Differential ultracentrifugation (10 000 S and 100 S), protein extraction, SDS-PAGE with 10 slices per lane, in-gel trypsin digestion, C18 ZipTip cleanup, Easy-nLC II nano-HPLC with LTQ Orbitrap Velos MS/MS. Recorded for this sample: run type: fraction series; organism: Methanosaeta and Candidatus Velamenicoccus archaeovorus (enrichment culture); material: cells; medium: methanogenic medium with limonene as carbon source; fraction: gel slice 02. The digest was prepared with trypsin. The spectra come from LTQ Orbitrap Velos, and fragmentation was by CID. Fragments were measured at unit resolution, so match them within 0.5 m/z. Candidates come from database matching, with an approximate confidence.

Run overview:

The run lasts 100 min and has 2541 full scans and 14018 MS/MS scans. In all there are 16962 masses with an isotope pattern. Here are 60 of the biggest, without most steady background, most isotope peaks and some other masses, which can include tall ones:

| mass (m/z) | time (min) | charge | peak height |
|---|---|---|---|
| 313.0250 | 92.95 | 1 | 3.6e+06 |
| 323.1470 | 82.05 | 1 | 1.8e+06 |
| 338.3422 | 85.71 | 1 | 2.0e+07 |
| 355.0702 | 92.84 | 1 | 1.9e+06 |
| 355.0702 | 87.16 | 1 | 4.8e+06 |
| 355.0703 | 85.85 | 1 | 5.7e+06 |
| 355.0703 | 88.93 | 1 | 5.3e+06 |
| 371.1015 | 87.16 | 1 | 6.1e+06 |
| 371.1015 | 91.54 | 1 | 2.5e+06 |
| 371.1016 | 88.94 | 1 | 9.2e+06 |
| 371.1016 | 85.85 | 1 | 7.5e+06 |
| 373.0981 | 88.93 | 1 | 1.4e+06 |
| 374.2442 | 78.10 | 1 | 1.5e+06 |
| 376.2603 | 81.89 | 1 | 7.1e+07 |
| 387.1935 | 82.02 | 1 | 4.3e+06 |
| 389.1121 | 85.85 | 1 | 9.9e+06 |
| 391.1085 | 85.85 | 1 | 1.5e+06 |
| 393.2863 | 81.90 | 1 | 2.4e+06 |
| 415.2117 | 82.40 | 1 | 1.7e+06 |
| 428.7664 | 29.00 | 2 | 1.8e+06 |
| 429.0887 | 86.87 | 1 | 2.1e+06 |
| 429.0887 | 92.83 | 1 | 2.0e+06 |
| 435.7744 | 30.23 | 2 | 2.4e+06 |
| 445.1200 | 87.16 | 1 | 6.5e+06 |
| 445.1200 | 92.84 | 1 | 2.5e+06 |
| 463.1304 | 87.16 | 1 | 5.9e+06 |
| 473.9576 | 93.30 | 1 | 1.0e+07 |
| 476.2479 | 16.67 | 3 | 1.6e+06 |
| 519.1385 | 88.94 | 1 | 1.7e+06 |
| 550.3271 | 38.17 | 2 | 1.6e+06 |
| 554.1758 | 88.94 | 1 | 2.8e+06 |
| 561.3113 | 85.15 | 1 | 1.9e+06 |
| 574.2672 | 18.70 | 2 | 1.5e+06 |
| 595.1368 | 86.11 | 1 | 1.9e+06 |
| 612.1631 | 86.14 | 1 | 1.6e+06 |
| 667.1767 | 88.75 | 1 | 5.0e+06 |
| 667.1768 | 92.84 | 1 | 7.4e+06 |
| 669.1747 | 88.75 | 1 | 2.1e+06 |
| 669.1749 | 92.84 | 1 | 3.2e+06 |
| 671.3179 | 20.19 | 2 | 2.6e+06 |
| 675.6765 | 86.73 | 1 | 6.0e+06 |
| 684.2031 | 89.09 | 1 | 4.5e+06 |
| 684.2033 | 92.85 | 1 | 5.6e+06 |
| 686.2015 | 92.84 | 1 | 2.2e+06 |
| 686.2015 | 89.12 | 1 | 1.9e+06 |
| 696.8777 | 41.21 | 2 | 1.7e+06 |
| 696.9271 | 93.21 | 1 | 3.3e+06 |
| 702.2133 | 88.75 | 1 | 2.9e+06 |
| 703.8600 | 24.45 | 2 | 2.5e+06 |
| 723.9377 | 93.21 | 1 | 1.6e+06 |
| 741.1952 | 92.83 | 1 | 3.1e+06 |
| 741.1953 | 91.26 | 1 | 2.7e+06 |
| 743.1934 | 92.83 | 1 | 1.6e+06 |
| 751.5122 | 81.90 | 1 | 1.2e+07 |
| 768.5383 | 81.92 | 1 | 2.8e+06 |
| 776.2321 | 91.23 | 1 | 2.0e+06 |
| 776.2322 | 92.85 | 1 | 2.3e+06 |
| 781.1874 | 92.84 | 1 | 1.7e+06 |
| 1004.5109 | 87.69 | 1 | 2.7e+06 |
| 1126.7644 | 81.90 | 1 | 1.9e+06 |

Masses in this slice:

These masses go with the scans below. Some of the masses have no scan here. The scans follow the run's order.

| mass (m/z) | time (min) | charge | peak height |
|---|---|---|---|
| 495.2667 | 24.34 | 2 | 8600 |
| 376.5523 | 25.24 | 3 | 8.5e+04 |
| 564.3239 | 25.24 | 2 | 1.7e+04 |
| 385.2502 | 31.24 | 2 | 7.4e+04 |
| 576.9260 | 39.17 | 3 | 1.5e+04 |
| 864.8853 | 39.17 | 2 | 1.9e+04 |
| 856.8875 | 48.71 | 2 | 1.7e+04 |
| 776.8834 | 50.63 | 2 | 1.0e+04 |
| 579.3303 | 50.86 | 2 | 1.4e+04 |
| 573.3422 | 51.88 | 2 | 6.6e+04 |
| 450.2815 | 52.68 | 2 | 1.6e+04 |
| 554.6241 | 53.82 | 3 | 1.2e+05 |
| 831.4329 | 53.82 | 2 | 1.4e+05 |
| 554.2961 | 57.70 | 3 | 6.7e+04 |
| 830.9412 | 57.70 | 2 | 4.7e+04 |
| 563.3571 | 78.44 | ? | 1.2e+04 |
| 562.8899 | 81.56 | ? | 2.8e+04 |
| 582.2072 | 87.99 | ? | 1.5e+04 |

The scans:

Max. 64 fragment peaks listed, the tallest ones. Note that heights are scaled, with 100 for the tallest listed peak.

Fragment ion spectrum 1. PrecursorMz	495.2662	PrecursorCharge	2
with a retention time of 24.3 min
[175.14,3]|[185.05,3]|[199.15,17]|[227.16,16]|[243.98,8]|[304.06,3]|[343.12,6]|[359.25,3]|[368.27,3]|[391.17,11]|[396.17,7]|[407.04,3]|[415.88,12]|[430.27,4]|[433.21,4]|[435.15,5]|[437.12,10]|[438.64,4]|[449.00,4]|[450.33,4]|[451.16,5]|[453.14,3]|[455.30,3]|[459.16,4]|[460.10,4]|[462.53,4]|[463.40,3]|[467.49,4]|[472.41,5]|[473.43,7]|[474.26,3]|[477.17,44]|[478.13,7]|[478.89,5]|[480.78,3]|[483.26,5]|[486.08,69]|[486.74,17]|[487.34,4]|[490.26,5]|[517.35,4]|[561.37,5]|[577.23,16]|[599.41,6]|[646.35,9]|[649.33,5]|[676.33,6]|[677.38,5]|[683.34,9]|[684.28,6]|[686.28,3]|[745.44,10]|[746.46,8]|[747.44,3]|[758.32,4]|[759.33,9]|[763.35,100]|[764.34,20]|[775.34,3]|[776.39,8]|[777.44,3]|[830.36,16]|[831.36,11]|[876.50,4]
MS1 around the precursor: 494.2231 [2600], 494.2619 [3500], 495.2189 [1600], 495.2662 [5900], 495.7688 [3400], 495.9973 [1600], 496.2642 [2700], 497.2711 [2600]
First choice: IISDAVSER
Estimated confidence: high, 99%
Fragment matches: 175.14 y1, 304.06 y2, 391.17 y3, 490.26 y4, 561.37 y5, 676.33 y6, 763.35 y7, 876.50 y8, 227.16 b2, 599.41 b6, 686.28 b7, 745.44 y7-H2O, 199.15 a2, 486.08 precursor-H2O 2+, 764.34 y7 iso1

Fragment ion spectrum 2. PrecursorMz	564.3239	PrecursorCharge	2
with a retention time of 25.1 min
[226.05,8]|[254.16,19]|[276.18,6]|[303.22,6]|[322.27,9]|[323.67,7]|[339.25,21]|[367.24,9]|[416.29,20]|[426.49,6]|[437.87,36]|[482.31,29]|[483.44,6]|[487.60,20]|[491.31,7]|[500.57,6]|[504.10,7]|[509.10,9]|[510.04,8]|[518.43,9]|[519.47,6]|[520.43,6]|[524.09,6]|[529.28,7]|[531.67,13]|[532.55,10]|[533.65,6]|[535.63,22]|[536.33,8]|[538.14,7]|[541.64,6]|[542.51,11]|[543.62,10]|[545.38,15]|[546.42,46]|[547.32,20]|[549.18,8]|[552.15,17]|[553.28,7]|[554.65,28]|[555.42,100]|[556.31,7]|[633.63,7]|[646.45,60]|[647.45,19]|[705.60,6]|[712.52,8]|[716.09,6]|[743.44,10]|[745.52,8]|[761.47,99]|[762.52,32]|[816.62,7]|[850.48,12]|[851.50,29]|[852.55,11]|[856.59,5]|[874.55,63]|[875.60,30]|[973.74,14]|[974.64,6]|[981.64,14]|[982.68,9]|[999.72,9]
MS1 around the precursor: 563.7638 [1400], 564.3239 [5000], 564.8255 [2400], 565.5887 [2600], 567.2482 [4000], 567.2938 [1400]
First choice: GPVLDTEIRK
Estimated confidence: high, 99%
Fragment matches: 303.22 y2, 416.29 y3, 545.38 y4, 646.45 y5, 761.47 y6, 874.55 y7, 437.87 y7 2+, 973.74 y8, 487.60 y8 2+, 254.16 b3, 367.24 b4, 482.31 b5, 712.52 b7, 981.64 b9, 743.44 y6-H2O, 856.59 y7-H2O, 339.25 a4, 555.42 precursor-H2O 2+, 483.44 b5 iso1, 647.45 y5 iso1, 762.52 y6 iso1, 875.60 y7 iso1, 974.64 y8 iso1, 982.68 b9 iso1

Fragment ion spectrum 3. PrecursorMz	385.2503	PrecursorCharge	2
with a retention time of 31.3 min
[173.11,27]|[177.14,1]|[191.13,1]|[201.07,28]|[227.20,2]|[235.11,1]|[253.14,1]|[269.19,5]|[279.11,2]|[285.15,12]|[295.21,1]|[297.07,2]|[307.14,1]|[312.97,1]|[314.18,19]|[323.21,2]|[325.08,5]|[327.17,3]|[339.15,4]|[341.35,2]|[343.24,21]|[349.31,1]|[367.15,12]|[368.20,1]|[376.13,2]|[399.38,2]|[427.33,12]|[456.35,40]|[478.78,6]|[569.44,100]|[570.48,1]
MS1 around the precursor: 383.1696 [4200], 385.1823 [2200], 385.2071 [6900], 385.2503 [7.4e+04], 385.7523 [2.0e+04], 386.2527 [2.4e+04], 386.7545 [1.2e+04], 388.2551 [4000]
First choice: SLIIPAR
Estimated confidence: high, 98%
Fragment matches: 343.24 y3, 456.35 y4, 569.44 y5, 285.15 y5 2+, 201.07 b2, 314.18 b3, 427.33 b4, 173.11 a2, 570.48 y5 iso1

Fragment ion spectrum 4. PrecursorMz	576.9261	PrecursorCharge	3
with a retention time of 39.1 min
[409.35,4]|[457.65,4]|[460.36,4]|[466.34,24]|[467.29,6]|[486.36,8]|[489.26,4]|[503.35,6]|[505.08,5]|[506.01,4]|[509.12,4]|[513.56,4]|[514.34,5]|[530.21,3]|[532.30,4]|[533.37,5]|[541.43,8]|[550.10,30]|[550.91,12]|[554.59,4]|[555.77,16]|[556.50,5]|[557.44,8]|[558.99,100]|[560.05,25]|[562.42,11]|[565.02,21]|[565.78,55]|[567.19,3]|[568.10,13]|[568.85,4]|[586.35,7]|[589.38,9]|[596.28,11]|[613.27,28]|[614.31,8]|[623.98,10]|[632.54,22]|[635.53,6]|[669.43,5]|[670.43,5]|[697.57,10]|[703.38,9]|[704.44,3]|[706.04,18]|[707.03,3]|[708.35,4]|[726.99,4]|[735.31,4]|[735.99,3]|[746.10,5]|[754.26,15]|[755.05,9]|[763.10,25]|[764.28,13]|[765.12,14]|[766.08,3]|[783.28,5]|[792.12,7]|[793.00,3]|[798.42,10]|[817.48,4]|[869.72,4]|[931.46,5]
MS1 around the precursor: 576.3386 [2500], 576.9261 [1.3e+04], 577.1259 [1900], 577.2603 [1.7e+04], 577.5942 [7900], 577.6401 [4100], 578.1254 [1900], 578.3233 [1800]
First choice: GFNFM[Oxidation]GQNNNEEALK
Estimated confidence: high, 99%
Fragment matches: 460.36 y4, 589.38 y5, 703.38 y6, 817.48 y7, 409.35 y7 2+, 931.46 y8, 558.99 y10 2+, 632.54 y11 2+, 706.04 y12 2+, 763.10 y13 2+, 613.27 b5, 670.43 b6, 798.42 b7, 596.28 b5-NH3, 466.34 b4 or y8 2+, 614.31 b5 iso1, 704.44 y6 iso1

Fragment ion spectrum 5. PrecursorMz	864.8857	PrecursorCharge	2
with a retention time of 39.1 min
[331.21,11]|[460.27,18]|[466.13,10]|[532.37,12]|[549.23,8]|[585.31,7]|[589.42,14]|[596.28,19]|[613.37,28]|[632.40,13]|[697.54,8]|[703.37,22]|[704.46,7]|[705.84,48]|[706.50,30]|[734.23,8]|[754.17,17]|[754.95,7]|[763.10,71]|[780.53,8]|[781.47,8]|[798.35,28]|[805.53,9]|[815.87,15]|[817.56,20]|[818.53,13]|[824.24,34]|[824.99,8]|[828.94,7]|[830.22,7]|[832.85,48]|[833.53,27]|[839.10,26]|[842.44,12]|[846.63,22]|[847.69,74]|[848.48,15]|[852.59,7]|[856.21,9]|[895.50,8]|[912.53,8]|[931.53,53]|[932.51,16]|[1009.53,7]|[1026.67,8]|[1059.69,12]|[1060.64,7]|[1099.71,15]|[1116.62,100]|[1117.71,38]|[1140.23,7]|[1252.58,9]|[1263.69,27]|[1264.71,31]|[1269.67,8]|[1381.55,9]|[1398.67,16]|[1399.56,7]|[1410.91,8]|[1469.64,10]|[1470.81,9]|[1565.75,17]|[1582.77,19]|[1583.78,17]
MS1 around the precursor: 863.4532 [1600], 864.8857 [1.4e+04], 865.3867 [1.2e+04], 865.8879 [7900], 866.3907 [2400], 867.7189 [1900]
Same neutral mass as scan 4, in a different charge state and at about the same time. Recurring here: scan 4's y4, y5, y6, y7, y8, y11 2+, y12 2+ and y13 2+.
First choice: GFNFM[Oxidation]GQNNNEEALK
Estimated confidence: high, 99%
Fragment matches: 331.21 y3, 460.27 y4, 589.42 y5, 703.37 y6, 817.56 y7, 931.53 y8, 1059.69 y9, 1116.62 y10, 1263.69 y11, 632.40 y11 2+, 705.84 y12 2+, 763.10 y13 2+, 613.37 b5, 798.35 b7, 912.53 b8, 1026.67 b9, 1269.67 b11, 1398.67 b12, 1469.64 b13, 1582.77 b14, 596.28 b5-NH3, 780.53 b7-H2O, 781.47 b7-NH3, 895.50 b8-NH3, 1009.53 b9-NH3, 1252.58 b11-NH3, 1381.55 b12-NH3, 1565.75 b14-NH3, 585.31 a5, 856.21 precursor-H2O 2+, 704.46 y6 iso1, 818.53 y7 iso1, 932.51 y8 iso1, 1060.64 y9 iso1, 1117.71 y10 iso1, 1399.56 b12 iso1, 1470.81 b13 iso1, 1583.78 b14 iso1

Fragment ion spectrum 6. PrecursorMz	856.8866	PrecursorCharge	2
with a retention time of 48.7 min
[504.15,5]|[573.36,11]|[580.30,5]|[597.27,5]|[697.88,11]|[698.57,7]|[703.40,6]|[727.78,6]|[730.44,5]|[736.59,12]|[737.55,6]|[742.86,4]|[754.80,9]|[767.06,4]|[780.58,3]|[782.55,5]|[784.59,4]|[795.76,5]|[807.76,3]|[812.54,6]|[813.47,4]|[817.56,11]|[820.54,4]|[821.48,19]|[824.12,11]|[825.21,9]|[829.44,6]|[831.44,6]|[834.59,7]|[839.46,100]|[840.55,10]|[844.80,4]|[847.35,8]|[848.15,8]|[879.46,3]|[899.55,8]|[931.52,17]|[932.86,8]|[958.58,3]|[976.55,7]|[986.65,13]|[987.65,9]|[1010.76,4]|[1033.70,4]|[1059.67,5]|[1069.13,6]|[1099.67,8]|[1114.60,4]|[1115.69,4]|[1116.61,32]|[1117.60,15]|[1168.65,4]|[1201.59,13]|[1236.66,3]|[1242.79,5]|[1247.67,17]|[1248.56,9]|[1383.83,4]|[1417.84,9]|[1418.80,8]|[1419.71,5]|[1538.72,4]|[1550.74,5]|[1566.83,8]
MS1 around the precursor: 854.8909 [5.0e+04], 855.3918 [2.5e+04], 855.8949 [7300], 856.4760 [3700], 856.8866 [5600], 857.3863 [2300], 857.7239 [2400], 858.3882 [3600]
Relative to scan 4, this peptide measures about 16.00 Da lighter. The peaks in common include that scan's y6, y7 and y8. Moved by the same mass, divided by the ion's charge: that scan's b5 to 597.27, b7 to 782.55, y12 2+ to 697.88, y13 2+ to 754.80.
First choice: GFNFMGQNNNEEALK
Estimated confidence: high, 99%
Fragment matches: 703.40 y6, 817.56 y7, 931.52 y8, 1059.67 y9, 1116.61 y10, 1247.67 y11, 697.88 y12 2+, 754.80 y13 2+, 597.27 b5, 782.55 b7, 1566.83 b14, 1099.67 y10-NH3, 580.30 b5-NH3, 879.46 b8-NH3, 1538.72 a14, 1117.60 y10 iso1, 1248.56 y11 iso1

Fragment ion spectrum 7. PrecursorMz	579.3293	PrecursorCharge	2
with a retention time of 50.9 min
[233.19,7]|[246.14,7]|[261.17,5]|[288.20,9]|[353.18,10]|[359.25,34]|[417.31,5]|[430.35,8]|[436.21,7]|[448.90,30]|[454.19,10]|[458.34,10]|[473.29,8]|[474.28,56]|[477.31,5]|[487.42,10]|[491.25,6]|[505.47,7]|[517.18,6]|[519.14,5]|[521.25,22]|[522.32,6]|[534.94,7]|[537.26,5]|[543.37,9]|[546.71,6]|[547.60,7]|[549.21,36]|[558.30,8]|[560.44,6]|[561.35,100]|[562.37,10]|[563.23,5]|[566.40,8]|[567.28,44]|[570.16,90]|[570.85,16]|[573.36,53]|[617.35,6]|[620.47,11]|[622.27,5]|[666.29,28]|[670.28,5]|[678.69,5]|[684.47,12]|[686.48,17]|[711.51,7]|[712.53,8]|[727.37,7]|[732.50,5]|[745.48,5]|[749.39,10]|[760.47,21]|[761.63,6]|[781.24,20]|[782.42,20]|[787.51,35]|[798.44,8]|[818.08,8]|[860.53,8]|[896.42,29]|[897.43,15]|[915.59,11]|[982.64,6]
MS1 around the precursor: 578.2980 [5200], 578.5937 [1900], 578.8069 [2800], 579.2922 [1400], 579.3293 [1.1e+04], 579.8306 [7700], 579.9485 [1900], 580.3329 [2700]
First choice: ELQTLVDIAR
Estimated confidence: high, 99%
Fragment matches: 246.14 y2, 359.25 y3, 474.28 y4, 573.36 y5, 686.48 y6, 787.51 y7, 915.59 y8, 458.34 y8 2+, 684.47 b6, 353.18 b3-H2O, 454.19 b4-H2O, 567.28 b5-H2O, 570.16 precursor-H2O 2+

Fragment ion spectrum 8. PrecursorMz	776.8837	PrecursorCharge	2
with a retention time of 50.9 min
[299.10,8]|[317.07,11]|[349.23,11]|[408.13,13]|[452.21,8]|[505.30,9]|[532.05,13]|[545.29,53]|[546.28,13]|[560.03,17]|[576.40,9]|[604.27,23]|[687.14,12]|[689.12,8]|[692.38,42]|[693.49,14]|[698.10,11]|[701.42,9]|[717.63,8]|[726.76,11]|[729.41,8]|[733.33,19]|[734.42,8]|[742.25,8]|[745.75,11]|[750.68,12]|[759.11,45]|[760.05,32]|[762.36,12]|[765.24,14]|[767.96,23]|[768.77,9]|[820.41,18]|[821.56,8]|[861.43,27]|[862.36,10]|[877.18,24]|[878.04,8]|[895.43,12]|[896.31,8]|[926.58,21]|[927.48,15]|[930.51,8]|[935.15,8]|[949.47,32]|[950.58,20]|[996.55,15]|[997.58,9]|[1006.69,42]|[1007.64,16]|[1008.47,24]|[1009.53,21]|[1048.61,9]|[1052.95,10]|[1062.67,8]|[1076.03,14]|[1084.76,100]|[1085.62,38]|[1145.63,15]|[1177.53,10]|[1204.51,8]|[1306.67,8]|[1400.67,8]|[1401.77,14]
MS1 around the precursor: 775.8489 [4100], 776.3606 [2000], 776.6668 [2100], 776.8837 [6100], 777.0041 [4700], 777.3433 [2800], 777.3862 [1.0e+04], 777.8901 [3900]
First choice: VFEEVEQFPVSSR
Estimated confidence: high, 99%
Fragment matches: 349.23 y3, 545.29 y5, 692.38 y6, 820.41 y7, 949.47 y8, 1048.61 y9, 1177.53 y10, 1306.67 y11, 505.30 b4, 604.27 b5, 733.33 b6, 861.43 b7, 1008.47 b8, 1204.51 b10, 576.40 a5, 767.96 precursor-H2O 2+, 546.28 y5 iso1, 693.49 y6 iso1, 734.42 b6 iso1, 821.56 y7 iso1, 862.36 b7 iso1, 950.58 y8 iso1

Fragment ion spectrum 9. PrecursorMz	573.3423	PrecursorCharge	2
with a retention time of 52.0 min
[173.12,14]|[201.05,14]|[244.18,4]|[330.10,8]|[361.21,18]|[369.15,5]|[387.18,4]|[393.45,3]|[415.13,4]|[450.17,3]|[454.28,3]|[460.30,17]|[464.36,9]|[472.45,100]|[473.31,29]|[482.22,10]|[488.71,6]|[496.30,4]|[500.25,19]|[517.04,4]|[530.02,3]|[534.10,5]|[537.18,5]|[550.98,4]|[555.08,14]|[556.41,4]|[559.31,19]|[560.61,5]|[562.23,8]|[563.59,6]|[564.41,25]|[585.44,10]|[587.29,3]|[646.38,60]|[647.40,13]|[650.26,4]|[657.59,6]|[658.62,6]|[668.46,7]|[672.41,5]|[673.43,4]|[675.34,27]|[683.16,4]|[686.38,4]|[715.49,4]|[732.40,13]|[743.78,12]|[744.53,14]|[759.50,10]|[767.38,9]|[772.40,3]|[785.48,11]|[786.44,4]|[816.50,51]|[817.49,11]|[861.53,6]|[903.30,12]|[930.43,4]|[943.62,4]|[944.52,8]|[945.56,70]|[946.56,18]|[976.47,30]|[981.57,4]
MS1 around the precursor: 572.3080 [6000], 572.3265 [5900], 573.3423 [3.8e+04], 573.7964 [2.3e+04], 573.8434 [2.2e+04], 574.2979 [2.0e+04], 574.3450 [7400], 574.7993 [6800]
First choice: SLEGLSVVTLK
Estimated confidence: high, 99%
Fragment matches: 361.21 y3, 460.30 y4, 559.31 y5, 646.38 y6, 759.50 y7, 816.50 y8, 945.56 y9, 201.05 b2, 330.10 b3, 387.18 b4, 500.25 b5, 587.29 b6, 686.38 b7, 785.48 b8, 464.36 y9-H2O 2+, 369.15 b4-H2O, 482.22 b5-H2O, 668.46 b7-H2O, 767.38 b8-H2O, 981.57 b10-H2O, 173.12 a2, 564.41 precursor-H2O 2+, 647.40 y6 iso1, 786.44 b8 iso1, 817.49 y8 iso1, 946.56 y9 iso1

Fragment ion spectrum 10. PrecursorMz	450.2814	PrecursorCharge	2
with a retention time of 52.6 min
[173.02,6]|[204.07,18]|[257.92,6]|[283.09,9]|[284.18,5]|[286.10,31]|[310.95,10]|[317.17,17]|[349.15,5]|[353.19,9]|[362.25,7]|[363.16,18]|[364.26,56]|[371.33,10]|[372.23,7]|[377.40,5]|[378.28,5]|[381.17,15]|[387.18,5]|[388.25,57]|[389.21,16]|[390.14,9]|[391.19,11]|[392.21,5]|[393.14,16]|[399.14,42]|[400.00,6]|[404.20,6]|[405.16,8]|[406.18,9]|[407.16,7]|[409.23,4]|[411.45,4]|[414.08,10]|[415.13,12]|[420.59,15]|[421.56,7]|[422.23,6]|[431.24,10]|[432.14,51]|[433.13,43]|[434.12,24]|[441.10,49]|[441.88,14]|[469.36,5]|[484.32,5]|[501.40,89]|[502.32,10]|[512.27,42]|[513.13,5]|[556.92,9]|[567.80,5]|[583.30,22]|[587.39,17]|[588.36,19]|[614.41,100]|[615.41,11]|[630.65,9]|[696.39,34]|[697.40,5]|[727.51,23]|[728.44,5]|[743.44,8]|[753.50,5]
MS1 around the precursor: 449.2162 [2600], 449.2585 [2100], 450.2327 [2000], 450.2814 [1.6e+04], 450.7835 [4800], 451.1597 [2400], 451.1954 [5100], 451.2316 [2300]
First choice: GDILLALGK
Estimated confidence: high, 99%
Fragment matches: 204.07 y2, 317.17 y3, 388.25 y4, 501.40 y5, 614.41 y6, 727.51 y7, 364.26 y7 2+, 173.02 b2, 286.10 b3, 399.14 b4, 512.27 b5, 583.30 b6, 696.39 b7, 753.50 b8, 381.17 b4-H2O, 441.10 precursor-H2O 2+, 389.21 y4 iso1, 400.00 b4 iso1, 502.32 y5 iso1, 513.13 b5 iso1, 615.41 y6 iso1, 697.40 b7 iso1, 728.44 y7 iso1

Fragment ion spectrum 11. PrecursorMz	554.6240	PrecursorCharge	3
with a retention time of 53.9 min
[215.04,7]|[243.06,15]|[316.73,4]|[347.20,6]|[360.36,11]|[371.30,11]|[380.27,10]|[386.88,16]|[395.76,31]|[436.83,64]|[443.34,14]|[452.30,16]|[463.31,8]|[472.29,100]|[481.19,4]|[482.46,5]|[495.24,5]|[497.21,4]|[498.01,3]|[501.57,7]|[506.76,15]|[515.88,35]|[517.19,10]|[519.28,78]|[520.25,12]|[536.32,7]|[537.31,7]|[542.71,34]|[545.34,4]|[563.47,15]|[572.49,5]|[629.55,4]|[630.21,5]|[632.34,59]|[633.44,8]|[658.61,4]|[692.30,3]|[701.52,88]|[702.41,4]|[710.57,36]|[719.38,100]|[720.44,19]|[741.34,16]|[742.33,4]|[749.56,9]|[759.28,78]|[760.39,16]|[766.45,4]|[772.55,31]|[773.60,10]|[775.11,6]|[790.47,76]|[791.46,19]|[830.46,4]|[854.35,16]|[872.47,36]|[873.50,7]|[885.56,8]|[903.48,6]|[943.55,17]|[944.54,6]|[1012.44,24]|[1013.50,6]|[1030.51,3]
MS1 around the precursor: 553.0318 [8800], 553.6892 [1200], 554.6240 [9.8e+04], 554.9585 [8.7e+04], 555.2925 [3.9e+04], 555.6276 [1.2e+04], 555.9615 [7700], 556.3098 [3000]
First choice: LEGSVDSAIASLN[Deamidated]GSIK
Estimated confidence: fairly high, 95%
Fragment matches: 347.20 y3, 519.28 y5, 632.34 y6, 316.73 y6 2+, 719.38 y7, 360.36 y7 2+, 790.47 y8, 395.76 y8 2+, 903.48 y9, 452.30 y9 2+, 710.57 y15 2+, 775.11 y16 2+, 243.06 b2, 759.28 b8, 380.27 b8 2+, 872.47 b9, 436.83 b9 2+, 943.55 b10, 472.29 b10 2+, 1030.51 b11, 515.88 b11 2+, 572.49 b12 2+, 386.88 y8-H2O 2+, 443.34 y9-H2O 2+, 741.34 b8-H2O, 371.30 b8-H2O 2+, 854.35 b9-H2O, 463.31 b10-H2O 2+, 1012.44 b11-H2O, 506.76 b11-H2O 2+, 563.47 b12-H2O 2+, 749.56 b16-H2O 2+, 215.04 a2, 520.25 y5 iso1, 633.44 y6 iso1, 720.44 y7 iso1, 742.33 b8-H2O iso1, 760.39 b8 iso1, 791.46 y8 iso1, 873.50 b9 iso1, 944.54 b10 iso1, 1013.50 b11-H2O iso1

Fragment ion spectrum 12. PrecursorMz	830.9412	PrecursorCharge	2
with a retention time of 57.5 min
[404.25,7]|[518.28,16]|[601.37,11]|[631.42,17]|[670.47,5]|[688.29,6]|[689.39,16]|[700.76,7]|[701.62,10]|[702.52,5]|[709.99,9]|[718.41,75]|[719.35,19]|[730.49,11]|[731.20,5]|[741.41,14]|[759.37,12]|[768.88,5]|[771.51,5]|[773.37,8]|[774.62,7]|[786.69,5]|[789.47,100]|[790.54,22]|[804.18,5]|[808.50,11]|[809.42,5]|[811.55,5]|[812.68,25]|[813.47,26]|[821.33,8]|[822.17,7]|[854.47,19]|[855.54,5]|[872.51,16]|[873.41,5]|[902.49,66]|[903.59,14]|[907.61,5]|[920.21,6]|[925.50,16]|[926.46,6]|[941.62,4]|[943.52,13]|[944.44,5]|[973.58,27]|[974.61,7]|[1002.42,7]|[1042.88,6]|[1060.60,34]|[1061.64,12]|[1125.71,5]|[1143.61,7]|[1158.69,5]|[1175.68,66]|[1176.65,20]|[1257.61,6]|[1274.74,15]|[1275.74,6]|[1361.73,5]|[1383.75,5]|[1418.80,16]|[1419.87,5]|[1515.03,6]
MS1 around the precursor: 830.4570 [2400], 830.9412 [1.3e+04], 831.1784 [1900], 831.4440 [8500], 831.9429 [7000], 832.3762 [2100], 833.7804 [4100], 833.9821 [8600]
Against scan 11, this peptide measures about 0.98 Da lighter. Recurring here: that scan's b8, b9, b10 and y16 2+.
First choice: LEGSVDSAIASLNGSIK
Estimated confidence: high, 99%
Fragment matches: 404.25 y4, 518.28 y5, 631.42 y6, 718.41 y7, 789.47 y8, 902.49 y9, 973.58 y10, 1060.60 y11, 1175.68 y12, 1274.74 y13, 1361.73 y14, 1418.80 y15, 709.99 y15 2+, 774.62 y16 2+, 601.37 b6, 688.29 b7, 759.37 b8, 872.51 b9, 943.52 b10, 1143.61 b12, 771.51 y8-H2O, 1158.69 y12-NH3, 670.47 b7-H2O, 741.41 b8-H2O, 854.47 b9-H2O, 925.50 b10-H2O, 1125.71 b12-H2O, 1383.75 b15-H2O, 719.35 y7 iso1, 790.54 y8 iso1, 855.54 b9-H2O iso1, 873.41 b9 iso1, 903.59 y9 iso1, 926.46 b10-H2O iso1, 944.44 b10 iso1, 974.61 y10 iso1, 1061.64 y11 iso1, 1176.65 y12 iso1, 1275.74 y13 iso1, 1419.87 y15 iso1

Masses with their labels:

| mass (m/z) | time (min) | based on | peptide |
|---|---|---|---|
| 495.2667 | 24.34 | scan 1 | IISDAVSER |
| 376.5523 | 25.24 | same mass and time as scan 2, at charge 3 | GPVLDTEIRK |
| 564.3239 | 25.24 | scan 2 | GPVLDTEIRK |
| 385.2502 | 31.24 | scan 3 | SLIIPAR |
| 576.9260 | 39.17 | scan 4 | GFNFM[Oxidation]GQNNNEEALK |
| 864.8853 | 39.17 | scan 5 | GFNFM[Oxidation]GQNNNEEALK |
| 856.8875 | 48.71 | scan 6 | GFNFMGQNNNEEALK |
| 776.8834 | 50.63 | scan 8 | VFEEVEQFPVSSR |
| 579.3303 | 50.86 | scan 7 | ELQTLVDIAR |
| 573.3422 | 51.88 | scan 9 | SLEGLSVVTLK |
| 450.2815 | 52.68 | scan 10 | GDILLALGK |
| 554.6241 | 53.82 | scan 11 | LEGSVDSAIASLN[Deamidated]GSIK |
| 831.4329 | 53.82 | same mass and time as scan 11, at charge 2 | LEGSVDSAIASLN[Deamidated]GSIK |
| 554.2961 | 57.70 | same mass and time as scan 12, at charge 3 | LEGSVDSAIASLNGSIK |
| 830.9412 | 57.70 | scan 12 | LEGSVDSAIASLNGSIK |
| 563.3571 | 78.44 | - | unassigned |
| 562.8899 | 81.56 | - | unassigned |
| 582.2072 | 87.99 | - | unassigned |